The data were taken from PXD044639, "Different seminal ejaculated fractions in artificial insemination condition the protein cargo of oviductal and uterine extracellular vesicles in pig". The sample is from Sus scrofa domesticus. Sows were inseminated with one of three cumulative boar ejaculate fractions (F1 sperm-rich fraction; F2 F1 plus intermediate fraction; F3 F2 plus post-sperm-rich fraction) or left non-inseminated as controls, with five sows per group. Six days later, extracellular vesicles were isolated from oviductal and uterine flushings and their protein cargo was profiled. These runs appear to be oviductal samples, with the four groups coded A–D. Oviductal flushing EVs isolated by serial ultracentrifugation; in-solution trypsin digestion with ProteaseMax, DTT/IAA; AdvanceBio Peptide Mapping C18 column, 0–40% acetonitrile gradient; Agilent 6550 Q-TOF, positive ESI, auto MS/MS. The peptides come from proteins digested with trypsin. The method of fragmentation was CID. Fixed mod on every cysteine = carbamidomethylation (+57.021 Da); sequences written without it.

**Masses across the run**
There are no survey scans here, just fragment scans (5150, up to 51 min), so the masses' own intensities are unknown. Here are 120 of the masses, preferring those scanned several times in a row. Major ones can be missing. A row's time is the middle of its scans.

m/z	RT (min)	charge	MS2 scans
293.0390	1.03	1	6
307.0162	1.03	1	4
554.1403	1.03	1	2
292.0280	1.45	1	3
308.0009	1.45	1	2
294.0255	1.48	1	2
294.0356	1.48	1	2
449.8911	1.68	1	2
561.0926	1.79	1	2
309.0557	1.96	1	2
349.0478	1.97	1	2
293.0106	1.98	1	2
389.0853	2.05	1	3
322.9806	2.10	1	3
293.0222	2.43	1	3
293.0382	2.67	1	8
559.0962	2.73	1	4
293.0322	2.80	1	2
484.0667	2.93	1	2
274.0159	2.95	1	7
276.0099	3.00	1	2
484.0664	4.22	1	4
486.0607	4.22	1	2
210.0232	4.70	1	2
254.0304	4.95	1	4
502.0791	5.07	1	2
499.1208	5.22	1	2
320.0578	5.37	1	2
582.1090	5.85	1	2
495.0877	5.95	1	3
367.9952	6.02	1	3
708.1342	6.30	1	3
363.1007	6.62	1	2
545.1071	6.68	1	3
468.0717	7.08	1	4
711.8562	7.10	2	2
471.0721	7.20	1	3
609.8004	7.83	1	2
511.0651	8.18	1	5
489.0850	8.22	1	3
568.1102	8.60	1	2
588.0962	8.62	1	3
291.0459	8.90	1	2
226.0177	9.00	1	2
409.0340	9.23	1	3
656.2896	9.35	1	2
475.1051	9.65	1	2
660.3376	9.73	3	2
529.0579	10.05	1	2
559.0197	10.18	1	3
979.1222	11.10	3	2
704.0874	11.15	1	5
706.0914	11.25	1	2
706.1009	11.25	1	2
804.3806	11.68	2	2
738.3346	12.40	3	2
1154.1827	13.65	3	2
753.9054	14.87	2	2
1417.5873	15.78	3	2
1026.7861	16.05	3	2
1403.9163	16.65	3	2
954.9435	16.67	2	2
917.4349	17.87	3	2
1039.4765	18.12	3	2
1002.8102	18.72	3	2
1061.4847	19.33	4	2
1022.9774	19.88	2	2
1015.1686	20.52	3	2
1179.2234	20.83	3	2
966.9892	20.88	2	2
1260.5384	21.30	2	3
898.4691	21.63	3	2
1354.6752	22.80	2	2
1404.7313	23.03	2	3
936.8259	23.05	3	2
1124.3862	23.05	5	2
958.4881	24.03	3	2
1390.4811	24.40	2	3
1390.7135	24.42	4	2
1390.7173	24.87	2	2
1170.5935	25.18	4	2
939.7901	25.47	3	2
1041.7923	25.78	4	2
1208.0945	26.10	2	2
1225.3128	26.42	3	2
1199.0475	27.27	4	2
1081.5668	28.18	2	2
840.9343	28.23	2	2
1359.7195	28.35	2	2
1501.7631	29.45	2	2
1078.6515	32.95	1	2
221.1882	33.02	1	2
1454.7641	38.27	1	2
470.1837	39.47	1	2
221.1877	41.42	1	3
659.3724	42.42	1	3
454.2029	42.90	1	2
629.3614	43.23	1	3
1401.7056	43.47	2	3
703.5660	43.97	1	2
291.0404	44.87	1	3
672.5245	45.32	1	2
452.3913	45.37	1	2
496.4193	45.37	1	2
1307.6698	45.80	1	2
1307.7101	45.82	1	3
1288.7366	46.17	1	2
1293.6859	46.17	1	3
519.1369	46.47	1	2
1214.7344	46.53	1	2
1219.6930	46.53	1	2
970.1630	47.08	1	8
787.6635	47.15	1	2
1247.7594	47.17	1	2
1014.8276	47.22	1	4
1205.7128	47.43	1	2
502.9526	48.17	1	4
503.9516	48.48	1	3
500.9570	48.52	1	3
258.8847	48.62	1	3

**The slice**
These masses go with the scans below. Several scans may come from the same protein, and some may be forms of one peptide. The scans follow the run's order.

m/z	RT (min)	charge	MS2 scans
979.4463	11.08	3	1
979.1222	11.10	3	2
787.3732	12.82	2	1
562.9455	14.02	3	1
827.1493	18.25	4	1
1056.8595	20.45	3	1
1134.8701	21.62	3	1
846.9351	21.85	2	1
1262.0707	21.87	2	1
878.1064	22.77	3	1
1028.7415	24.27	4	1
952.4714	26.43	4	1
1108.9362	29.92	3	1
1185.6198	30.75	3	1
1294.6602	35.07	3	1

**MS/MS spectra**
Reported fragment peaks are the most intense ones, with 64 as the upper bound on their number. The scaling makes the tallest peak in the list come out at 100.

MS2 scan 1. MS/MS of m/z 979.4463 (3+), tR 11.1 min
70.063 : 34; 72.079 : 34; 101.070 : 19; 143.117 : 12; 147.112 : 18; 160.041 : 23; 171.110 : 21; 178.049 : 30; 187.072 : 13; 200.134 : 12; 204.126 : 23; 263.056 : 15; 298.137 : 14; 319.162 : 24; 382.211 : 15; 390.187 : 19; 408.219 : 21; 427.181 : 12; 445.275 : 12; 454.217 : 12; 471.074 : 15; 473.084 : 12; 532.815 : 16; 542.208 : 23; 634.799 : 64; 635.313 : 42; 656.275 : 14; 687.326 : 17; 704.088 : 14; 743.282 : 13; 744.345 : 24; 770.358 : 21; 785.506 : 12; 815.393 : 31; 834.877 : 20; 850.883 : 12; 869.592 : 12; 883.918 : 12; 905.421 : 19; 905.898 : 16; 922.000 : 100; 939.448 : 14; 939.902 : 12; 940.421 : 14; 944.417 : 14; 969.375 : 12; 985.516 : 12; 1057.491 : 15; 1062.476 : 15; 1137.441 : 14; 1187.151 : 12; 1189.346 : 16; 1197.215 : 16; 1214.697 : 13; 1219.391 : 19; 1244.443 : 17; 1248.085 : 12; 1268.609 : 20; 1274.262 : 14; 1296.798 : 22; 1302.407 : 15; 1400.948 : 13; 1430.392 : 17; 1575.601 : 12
First choice: VAGESQKPAEEPEGEEPNLEAGPEAADGK with an M+1 precursor, tentative, 45% or VAGESQ[Deamidated]KPAEEPEGEEPNLEAGPEAADGK, speculative, 25% or none of these, speculative, 30%
A deamidated peptide is hard to tell from a heavier isotope of the unmodified one.
Peak assignments, taking the likeliest candidate: 147.112 y1, 319.162 y3, 687.326 y7, 744.345 y8, 815.393 y9, 944.417 y10, 1057.491 y11, 1268.609 y13, 634.799 y13++, 905.421 y18++, 171.110 b2, 939.902 b18++, 143.117 a2, 298.137 internal-PAE, 427.181 internal-PAEE, 542.208 internal-PEGEE, 70.063 imm(P), 72.079 imm(V), 101.070 imm(Q)

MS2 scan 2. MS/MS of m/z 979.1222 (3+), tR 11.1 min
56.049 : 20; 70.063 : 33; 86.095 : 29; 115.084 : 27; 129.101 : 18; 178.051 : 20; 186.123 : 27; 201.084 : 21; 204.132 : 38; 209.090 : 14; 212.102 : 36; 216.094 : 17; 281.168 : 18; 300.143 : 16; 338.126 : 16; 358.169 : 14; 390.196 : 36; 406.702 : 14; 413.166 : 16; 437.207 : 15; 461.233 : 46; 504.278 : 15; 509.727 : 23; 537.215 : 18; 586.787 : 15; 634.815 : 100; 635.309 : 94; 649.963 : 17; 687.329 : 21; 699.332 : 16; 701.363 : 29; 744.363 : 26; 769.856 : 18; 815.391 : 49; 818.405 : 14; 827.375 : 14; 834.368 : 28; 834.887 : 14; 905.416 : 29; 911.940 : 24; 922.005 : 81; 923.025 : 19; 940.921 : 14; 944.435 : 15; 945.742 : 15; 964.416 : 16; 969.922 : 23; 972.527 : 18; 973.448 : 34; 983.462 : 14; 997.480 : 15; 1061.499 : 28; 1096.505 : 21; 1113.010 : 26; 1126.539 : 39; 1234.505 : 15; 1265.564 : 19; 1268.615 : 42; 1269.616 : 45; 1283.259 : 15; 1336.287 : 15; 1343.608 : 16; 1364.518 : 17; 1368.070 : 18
First choice: VAGESQKPAEEPEGEEPNLEAGPEAADGK, good, 90%
Peak assignments: 204.132 y2, 390.196 y4, 461.233 y5, 687.329 y7, 744.363 y8, 815.391 y9, 944.435 y10, 1268.615 y13, 634.815 y13++, 699.332 y14++, 905.416 y18++, 969.922 y19++, 997.480 b10, 1126.539 b11, 769.856 b15++, 834.368 b16++, 1096.505 b21++, 129.101 y1-H2O, 186.123 y2-H2O, 973.448 p-NH3+++, 212.102 internal-PN, 413.166 internal-EPEG, 70.063 imm(P), 86.095 imm(L/I), 1269.616 y13 13C

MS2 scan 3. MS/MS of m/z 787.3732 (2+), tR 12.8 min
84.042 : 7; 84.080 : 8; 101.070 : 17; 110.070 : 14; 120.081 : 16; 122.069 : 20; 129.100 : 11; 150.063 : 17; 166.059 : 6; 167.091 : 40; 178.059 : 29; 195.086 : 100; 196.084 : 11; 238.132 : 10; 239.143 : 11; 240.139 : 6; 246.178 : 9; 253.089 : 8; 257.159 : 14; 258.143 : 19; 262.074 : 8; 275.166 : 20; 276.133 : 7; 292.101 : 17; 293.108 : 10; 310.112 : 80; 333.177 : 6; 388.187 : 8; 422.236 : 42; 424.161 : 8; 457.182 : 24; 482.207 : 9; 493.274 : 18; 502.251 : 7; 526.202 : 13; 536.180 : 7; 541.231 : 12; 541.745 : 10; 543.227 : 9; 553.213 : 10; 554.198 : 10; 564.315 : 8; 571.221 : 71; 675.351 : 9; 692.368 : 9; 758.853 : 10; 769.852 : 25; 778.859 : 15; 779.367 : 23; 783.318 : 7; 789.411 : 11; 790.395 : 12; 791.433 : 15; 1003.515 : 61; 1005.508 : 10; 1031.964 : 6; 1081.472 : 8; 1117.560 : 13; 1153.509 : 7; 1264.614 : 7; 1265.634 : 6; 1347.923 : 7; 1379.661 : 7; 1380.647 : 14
First choice: GHDFNPDVQAAFQK, firm, 99%
Peak assignments: 275.166 y2, 422.236 y3, 493.274 y4, 564.315 y5, 692.368 y6, 791.433 y7, 1003.515 y9, 502.251 y9++, 1117.560 y10, 1264.614 y11, 1379.661 y12, 758.853 y13++, 195.086 b2, 310.112 b3, 457.182 b4, 571.221 b5, 783.318 b7, 1081.472 b10, 541.231 b10++, 129.100 y1-H2O, 257.159 y2-H2O, 258.143 y2-NH3, 675.351 y6-NH3, 292.101 b3-H2O, 553.213 b5-H2O, 554.198 b5-NH3, 167.091 a2, 543.227 a5, 778.859 p-NH3++, 253.089 internal-HD, 276.133 internal-FQ, 84.080 imm(K-NH3), 101.070 imm(Q), 110.070 imm(H), 120.081 imm(F), 779.367 p-NH3++ 13C

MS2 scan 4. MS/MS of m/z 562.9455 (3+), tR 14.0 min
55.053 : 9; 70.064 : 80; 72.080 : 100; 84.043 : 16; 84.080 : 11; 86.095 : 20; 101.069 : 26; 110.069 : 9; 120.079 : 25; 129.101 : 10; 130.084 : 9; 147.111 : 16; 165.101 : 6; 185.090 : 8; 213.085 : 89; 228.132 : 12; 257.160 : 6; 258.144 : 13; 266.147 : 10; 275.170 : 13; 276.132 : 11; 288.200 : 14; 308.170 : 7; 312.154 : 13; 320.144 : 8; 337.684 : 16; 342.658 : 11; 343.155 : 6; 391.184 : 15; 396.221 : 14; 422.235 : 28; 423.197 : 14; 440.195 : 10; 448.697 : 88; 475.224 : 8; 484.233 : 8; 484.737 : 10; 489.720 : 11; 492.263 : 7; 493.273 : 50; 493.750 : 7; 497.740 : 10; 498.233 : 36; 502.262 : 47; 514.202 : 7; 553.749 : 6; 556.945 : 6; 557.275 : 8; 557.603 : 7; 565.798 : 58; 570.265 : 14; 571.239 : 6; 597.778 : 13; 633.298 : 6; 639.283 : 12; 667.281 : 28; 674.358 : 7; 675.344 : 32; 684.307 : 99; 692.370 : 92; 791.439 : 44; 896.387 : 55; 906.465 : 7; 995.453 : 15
Against scan 3, the neutral mass is about 113.08 Da heavier. Shared peaks include scan 3's y2, y3, y4, y6, y7 and y9++. Moved by the same mass: scan 3's b2 to 308.170 (b3 here), b3 to 423.197 (b4 here), b4 to 570.265 (b5 here), b5 to 684.307 (b6 here), b7 to 896.387 (b8 here).
First choice: LGHDFNPDVQAAFQK, firm, 99%
Peak assignments: 147.111 y1, 275.170 y2, 422.235 y3, 493.273 y4, 692.370 y6, 791.439 y7, 396.221 y7++, 906.465 y8, 502.262 y9++, 308.170 b3, 423.197 b4, 570.265 b5, 684.307 b6, 342.658 b6++, 391.184 b7++, 896.387 b8, 448.697 b8++, 995.453 b9, 498.233 b9++, 597.778 b11++, 633.298 b12++, 129.101 y1-H2O, 130.084 y1-NH3, 257.160 y2-H2O, 258.144 y2-NH3, 675.344 y6-NH3, 493.750 y9-NH3++, 667.281 b6-NH3, 489.720 b9-NH3++, 553.749 b10-NH3++, 556.945 p-H2O+++, 185.090 internal-PD-CO, 213.085 internal-PD, 228.132 internal-VQ, 276.132 internal-FQ, 312.154 internal-PDV, 514.202 internal-HDFN, 70.064 imm(P), 72.080 imm(V), 84.043 imm(Q-NH3), 84.080 imm(K-NH3), 86.095 imm(L/I), 101.069 imm(Q), 110.069 imm(H), 120.079 imm(F), 557.275 p-H2O+++ 13C

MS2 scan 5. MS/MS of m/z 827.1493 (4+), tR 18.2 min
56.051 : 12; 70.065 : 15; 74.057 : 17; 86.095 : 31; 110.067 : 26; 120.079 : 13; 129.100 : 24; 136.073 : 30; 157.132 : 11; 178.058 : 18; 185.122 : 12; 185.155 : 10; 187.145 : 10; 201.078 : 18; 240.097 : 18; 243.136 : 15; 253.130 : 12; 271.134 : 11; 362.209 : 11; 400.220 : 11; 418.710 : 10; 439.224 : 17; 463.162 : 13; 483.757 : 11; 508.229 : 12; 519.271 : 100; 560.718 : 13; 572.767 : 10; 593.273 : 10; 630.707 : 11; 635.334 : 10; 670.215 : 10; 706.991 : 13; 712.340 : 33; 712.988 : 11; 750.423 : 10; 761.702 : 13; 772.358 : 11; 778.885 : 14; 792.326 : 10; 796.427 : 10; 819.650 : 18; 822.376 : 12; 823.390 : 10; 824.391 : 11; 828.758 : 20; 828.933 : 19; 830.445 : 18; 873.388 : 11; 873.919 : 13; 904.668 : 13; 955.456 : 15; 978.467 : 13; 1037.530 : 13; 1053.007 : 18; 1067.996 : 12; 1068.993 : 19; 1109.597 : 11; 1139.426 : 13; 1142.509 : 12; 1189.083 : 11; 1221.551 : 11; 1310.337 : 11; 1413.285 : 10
First choice: ITHSPLTICFPEYTGAN[Deamidated]KYDEAASYIQSK, fair, 70% or ITHSPLTICFPEYTGANKYDEAASYIQSK with an M+1 precursor, speculative, 5% or none of these, speculative, 25%
A deamidated peptide is hard to tell from a heavier isotope of the unmodified one.
Peak assignments, taking the likeliest candidate: 362.209 y3, 796.427 y7, 823.390 y15++, 873.919 y16++, 955.456 y17++, 761.702 y20+++, 439.224 b4, 750.423 b7, 187.145 a2, 70.065 imm(P), 86.095 imm(L/I), 120.079 imm(F), 136.073 imm(Y)

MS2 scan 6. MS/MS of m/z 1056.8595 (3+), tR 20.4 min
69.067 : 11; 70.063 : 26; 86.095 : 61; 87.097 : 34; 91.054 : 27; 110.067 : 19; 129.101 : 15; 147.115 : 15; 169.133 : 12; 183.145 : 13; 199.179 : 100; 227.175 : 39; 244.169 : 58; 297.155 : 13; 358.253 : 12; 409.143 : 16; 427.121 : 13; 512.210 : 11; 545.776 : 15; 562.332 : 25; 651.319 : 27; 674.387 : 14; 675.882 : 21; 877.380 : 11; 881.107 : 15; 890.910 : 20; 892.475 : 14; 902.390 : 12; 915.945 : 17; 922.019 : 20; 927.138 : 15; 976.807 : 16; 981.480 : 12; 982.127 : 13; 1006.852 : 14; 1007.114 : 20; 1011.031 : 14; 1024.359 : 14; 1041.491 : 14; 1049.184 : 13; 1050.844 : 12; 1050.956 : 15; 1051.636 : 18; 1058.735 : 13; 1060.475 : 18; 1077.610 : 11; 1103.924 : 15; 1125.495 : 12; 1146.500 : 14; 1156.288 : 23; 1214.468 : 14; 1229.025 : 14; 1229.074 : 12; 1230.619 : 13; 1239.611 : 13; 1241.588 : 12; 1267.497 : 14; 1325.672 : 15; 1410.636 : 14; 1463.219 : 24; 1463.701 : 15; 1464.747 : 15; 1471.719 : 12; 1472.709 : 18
First choice: IIYEDDQ[Deamidated]CLAFHDISPQAPTHFLVIPK, speculative, 35% or IIYEDDQCLAFHDISPQ[Deamidated]APTHFLVIPK, speculative, 10% or none of these, tentative, 55%
The fragments leave the site open.
Peak assignments, taking the likeliest candidate: 147.115 y1, 244.169 y2, 1051.636 y9, 674.387 y12++, 1325.672 y23++, 1471.719 y25++, 981.480 y25+++, 227.175 b2, 1463.219 b25++, 902.390 b15-H2O++, 1050.956 b18-NH3++, 199.179 a2, 1050.844 p-H2O+++, 70.063 imm(P), 86.095 imm(L/I)

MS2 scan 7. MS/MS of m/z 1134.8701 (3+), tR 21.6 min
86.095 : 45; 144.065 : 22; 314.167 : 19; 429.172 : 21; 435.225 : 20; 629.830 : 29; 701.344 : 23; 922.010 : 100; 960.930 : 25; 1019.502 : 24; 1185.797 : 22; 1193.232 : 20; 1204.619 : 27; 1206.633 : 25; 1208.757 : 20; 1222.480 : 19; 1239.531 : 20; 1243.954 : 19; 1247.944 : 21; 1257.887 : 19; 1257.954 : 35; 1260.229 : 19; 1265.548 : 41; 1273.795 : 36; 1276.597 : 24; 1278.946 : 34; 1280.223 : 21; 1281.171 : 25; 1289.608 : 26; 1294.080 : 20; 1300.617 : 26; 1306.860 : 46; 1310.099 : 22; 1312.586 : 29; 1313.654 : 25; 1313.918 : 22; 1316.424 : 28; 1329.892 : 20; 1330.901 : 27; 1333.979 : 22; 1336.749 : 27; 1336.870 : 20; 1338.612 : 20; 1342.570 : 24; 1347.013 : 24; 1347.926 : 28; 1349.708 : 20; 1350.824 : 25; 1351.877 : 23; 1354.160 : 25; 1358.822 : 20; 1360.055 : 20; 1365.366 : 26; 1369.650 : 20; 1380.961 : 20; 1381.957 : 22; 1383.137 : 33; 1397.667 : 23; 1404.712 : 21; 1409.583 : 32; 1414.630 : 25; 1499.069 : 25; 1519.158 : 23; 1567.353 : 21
First choice: AGTQELDDQVQAILPDEQVLSEEEIDENFK, tentative, 60% or none of these, tentative, 40%
Peak assignments: 1239.531 y10, 960.930 y16++, 1369.650 b13, 86.095 imm(L/I)

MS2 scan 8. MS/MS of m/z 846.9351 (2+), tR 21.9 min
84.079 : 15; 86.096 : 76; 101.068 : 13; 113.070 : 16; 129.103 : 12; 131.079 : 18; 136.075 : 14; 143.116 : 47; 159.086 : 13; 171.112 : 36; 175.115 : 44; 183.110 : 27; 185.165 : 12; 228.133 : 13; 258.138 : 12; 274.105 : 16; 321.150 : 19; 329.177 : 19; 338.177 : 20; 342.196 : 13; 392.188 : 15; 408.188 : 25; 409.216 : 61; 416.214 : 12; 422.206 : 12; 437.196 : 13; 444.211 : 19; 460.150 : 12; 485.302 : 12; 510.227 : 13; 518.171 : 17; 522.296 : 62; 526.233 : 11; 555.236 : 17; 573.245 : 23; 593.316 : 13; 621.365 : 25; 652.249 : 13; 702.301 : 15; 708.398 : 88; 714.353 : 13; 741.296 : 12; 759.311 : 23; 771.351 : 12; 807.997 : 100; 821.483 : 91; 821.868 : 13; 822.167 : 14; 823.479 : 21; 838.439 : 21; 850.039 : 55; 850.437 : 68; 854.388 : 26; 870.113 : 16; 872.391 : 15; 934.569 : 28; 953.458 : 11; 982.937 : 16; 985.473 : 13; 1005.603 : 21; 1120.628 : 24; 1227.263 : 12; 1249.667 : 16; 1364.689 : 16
First choice: GLGTDEDAIISVLAYR, firm, 99%
Peak assignments: 175.115 y1, 338.177 y2, 409.216 y3, 522.296 y4, 621.365 y5, 708.398 y6, 821.483 y7, 934.569 y8, 1005.603 y9, 1120.628 y10, 1249.667 y11, 1364.689 y12, 171.112 b2, 228.133 b3, 329.177 b4, 444.211 b5, 573.245 b6, 759.311 b8, 872.391 b9, 985.473 b10, 321.150 y2-NH3, 392.188 y3-NH3, 555.236 b6-H2O, 741.296 b8-H2O, 854.388 b9-H2O, 143.116 a2, 838.439 p-NH3++, 86.096 imm(L/I), 136.075 imm(Y)

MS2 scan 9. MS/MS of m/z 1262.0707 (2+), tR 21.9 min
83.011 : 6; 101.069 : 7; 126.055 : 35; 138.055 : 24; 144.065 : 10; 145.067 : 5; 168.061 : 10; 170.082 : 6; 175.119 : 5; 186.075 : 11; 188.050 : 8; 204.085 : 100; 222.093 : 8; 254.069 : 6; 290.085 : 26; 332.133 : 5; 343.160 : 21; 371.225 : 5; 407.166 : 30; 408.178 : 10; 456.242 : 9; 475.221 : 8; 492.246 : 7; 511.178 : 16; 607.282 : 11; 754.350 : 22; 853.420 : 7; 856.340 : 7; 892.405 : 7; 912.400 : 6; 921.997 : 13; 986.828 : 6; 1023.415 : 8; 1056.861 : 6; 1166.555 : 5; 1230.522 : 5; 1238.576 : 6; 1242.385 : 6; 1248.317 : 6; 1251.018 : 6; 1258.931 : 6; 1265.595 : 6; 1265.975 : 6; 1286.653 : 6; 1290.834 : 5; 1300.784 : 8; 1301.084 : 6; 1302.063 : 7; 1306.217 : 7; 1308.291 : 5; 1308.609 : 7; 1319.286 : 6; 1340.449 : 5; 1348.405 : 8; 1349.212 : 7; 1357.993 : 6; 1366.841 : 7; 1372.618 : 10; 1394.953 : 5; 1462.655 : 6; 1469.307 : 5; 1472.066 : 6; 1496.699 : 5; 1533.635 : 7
First choice: DVQLESGCNFDYIEVFDGPYR, good, 90%
Peak assignments: 175.119 y1, 607.282 y5, 754.350 y6, 853.420 y7, 343.160 b3, 456.242 b4, 101.069 imm(Q)

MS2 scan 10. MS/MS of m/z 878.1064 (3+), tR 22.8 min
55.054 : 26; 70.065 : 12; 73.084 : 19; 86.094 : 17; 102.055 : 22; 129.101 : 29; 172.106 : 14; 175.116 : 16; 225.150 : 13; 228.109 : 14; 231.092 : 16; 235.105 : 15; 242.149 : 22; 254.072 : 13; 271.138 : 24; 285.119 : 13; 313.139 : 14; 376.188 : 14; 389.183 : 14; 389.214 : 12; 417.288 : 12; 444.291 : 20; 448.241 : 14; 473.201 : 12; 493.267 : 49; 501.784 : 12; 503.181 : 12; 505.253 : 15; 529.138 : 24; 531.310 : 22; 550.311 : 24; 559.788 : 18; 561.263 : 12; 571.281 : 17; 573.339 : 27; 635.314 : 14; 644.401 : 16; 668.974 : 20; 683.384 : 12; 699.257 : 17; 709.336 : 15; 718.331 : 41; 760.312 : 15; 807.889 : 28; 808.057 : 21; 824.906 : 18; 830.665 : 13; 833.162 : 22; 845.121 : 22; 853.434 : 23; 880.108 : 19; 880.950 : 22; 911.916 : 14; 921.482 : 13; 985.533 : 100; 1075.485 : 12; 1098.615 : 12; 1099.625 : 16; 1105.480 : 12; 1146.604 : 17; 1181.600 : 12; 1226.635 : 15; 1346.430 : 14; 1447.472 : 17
First choice: QLFALSCTAEEQGVLPEDLSGVIR, good, 90%
Peak assignments: 175.116 y1, 444.291 y4, 644.401 y6, 985.533 y9, 493.267 y9++, 1098.615 y10, 242.149 b2, 389.214 b3, 573.339 b5, 683.384 y13-NH3++, 70.065 imm(P), 86.094 imm(L/I), 102.055 imm(E), 1099.625 y10 13C

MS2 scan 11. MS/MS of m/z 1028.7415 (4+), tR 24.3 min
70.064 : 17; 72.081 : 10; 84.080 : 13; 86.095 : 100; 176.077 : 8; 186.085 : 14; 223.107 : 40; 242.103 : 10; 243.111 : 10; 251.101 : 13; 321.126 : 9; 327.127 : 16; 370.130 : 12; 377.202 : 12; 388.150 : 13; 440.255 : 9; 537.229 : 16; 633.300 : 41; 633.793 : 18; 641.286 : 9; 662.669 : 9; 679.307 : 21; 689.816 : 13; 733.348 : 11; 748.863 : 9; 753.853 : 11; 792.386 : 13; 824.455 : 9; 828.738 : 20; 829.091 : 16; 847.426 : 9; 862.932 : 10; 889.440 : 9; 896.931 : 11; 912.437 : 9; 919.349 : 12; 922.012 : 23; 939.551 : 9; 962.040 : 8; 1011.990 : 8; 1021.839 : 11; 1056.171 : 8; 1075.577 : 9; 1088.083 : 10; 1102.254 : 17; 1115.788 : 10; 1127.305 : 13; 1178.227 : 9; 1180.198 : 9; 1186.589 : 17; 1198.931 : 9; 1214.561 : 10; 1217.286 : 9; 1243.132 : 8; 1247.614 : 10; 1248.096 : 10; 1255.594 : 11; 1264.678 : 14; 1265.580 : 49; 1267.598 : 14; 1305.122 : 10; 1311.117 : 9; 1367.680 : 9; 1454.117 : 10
First choice: SYPGSQLDILIDQGKDDQFLSDGQLLPDNFIAACTEK, good, 90%
Peak assignments: 377.202 y3, 537.229 y4, 679.307 y6, 792.386 y7, 1265.580 y11, 633.300 y11++, 1255.594 y34+++, 251.101 b2, 733.348 b7, 1311.117 b24++, 223.107 a2, 327.127 internal-PDN, 70.064 imm(P), 84.080 imm(K-NH3), 86.095 imm(L/I)

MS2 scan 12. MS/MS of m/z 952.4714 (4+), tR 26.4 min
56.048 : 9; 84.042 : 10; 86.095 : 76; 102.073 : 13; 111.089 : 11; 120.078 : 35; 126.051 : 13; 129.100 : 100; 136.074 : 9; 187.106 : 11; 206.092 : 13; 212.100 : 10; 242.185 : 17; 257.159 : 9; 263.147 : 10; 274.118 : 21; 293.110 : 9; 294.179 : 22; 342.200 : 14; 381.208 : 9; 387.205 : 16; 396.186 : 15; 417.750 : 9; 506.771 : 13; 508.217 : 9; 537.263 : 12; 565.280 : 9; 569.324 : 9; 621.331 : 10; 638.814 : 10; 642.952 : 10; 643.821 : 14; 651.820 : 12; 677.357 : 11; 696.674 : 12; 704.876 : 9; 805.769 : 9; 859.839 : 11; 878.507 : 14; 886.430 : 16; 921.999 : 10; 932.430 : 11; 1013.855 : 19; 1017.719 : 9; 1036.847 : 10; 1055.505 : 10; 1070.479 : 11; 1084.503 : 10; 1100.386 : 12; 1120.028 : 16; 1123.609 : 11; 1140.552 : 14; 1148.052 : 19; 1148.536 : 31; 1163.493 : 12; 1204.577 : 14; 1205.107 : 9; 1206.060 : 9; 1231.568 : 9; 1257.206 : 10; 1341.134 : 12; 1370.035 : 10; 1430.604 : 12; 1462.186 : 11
First choice: FLKPPN[Deamidated]SEVLCILGAGVQAYSHYEVFTEQFSFK, tentative, 45% or FLKPPNSEVLCILGAGVQAYSHYEVFTEQFSFK with an M+1 precursor, tentative, 40%
A deamidated peptide is hard to tell from a heavier isotope of the unmodified one.
Peak assignments, taking the likeliest candidate: 294.179 y2, 381.208 y3, 886.430 y7, 1055.505 y17++, 1148.052 y20++, 1204.577 y21++, 1341.134 y23++, 643.821 b11++, 129.100 y1-H2O, 342.200 internal-EVL, 387.205 internal-LCI, 86.095 imm(L/I), 120.078 imm(F), 136.074 imm(Y)

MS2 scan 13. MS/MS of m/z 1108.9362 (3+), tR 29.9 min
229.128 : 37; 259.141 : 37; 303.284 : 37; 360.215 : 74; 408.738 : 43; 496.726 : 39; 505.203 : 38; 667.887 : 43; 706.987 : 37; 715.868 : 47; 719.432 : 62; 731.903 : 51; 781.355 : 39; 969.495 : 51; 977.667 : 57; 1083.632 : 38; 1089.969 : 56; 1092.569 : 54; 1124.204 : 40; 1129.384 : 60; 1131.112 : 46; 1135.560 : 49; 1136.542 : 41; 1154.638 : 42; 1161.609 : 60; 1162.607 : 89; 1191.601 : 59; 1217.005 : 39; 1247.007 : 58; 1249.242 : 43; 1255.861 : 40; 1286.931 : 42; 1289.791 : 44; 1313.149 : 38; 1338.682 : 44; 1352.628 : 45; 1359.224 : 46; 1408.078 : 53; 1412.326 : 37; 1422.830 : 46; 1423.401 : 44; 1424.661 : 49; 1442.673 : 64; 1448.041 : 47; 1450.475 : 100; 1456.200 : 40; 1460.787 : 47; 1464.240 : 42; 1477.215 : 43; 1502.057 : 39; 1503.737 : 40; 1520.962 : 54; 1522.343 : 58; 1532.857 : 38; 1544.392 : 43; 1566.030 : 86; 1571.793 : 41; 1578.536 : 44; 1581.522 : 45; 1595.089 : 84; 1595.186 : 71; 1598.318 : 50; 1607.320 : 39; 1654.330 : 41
First choice: no confident match

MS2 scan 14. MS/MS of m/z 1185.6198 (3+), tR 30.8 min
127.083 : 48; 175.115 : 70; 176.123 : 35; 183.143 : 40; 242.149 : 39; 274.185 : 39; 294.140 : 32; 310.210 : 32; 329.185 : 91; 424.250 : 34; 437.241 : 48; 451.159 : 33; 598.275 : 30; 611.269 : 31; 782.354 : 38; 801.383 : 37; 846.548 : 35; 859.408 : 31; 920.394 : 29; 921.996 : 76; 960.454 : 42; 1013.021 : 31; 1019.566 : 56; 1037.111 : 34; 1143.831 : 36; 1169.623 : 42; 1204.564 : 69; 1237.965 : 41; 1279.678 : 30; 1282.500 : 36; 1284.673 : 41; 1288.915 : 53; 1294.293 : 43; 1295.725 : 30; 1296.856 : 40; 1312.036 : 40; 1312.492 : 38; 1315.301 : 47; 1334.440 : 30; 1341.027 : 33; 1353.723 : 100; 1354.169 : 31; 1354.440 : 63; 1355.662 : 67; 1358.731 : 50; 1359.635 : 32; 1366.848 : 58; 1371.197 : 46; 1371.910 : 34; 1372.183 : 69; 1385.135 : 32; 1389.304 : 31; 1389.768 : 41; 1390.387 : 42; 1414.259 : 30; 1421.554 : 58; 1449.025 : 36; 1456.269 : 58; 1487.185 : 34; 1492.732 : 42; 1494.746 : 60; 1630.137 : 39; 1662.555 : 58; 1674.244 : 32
First choice: IQSIPLVIGQFLEAVDQNTAIVGSTTGSNYYVR with an M+1 precursor, speculative, 10% or IQSIPLVIGQFLEAVDQNTAIVGSTTGSN[Deamidated]YYVR, speculative, 10% or IQSIPLVIGQFLEAVDQN[Deamidated]TAIVGSTTGSNYYVR, speculative, 5% or none of these, fair, 75%
Peak assignments, taking the likeliest candidate: 274.185 y2, 801.383 y6, 1204.564 y11, 242.149 b2, 329.185 b3, 424.250 b4-H2O, 846.548 b8-H2O

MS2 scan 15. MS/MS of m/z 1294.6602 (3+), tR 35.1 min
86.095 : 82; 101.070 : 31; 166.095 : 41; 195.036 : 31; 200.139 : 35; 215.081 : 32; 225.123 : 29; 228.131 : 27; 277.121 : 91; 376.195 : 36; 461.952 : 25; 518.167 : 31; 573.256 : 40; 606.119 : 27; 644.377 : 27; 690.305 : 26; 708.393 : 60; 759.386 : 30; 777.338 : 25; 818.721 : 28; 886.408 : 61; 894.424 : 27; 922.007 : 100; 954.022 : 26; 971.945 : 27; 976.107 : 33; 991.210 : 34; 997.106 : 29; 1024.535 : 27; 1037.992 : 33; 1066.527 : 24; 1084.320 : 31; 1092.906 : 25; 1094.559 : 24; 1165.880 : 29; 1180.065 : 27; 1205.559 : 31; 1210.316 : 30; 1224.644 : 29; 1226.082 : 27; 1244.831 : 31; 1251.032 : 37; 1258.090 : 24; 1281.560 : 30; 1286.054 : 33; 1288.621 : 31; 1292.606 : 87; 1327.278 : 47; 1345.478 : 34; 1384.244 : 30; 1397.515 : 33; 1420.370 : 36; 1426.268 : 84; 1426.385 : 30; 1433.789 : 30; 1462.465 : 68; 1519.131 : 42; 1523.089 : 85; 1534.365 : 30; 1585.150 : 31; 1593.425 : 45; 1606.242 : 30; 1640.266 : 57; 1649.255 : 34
First choice: DLLDDLKSELSGNFEQVILGMMTPTVLYDVQELR, tentative, 60% or none of these, tentative, 40%
Peak assignments: 644.377 y5, 759.386 y6, 1433.789 y12, 708.393 y12-H2O++, 1094.559 y19-H2O++, 894.424 b16-NH3++, 86.095 imm(L/I), 101.070 imm(Q)

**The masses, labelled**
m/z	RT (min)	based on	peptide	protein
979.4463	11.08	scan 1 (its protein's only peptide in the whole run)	VAGESQKPAEEPEGEEPNLEAGPEAADGK with an M+1 precursor (only a guess)	CHD9NB, if the peptide is right (rests on one peptide)
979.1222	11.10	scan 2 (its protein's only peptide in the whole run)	VAGESQKPAEEPEGEEPNLEAGPEAADGK	CHD9NB (rests on one peptide)
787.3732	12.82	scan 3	GHDFNPDVQAAFQK	HBB (or a close relative)
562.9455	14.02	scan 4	LGHDFNPDVQAAFQK	HBB (or a close relative)
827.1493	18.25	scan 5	ITHSPLTICFPEYTGAN[Deamidated]KYDEAASYIQSK (uncertain)	GNAI2, if the peptide is right
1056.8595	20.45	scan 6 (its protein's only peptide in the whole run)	IIYEDDQ[Deamidated]CLAFHDISPQAPTHFLVIPK (only a guess)	HIT domain-containing protein (A0A4X1ULA3), if the peptide is right (rests on one peptide)
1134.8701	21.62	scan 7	AGTQELDDQVQAILPDEQVLSEEEIDENFK (uncertain)	CAPN1, if the peptide is right
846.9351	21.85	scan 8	GLGTDEDAIISVLAYR	ANXA4
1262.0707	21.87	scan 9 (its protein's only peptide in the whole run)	DVQLESGCNFDYIEVFDGPYR	DMBT1 (rests on one peptide)
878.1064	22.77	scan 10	QLFALSCTAEEQGVLPEDLSGVIR	GNAI2
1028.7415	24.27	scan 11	SYPGSQLDILIDQGKDDQFLSDGQLLPDNFIAACTEK	ESD
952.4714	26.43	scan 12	FLKPPN[Deamidated]SEVLCILGAGVQAYSHYEVFTEQFSFK (uncertain)	CRYM
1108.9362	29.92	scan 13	unknown	-
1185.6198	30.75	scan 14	IQSIPLVIGQFLEAVDQNTAIVGSTTGSNYYVR with an M+1 precursor (only a guess)	PSMC4, if the peptide is right
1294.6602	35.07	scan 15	DLLDDLKSELSGNFEQVILGMMTPTVLYDVQELR (uncertain)	ANXA4, if the peptide is right

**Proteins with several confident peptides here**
- Scans 3 and 4: 2 peptides of Hemoglobin subunit beta (HBB, P02067). These scans cover residues 119-133 of its 147 residues. Each could also come from a close relative.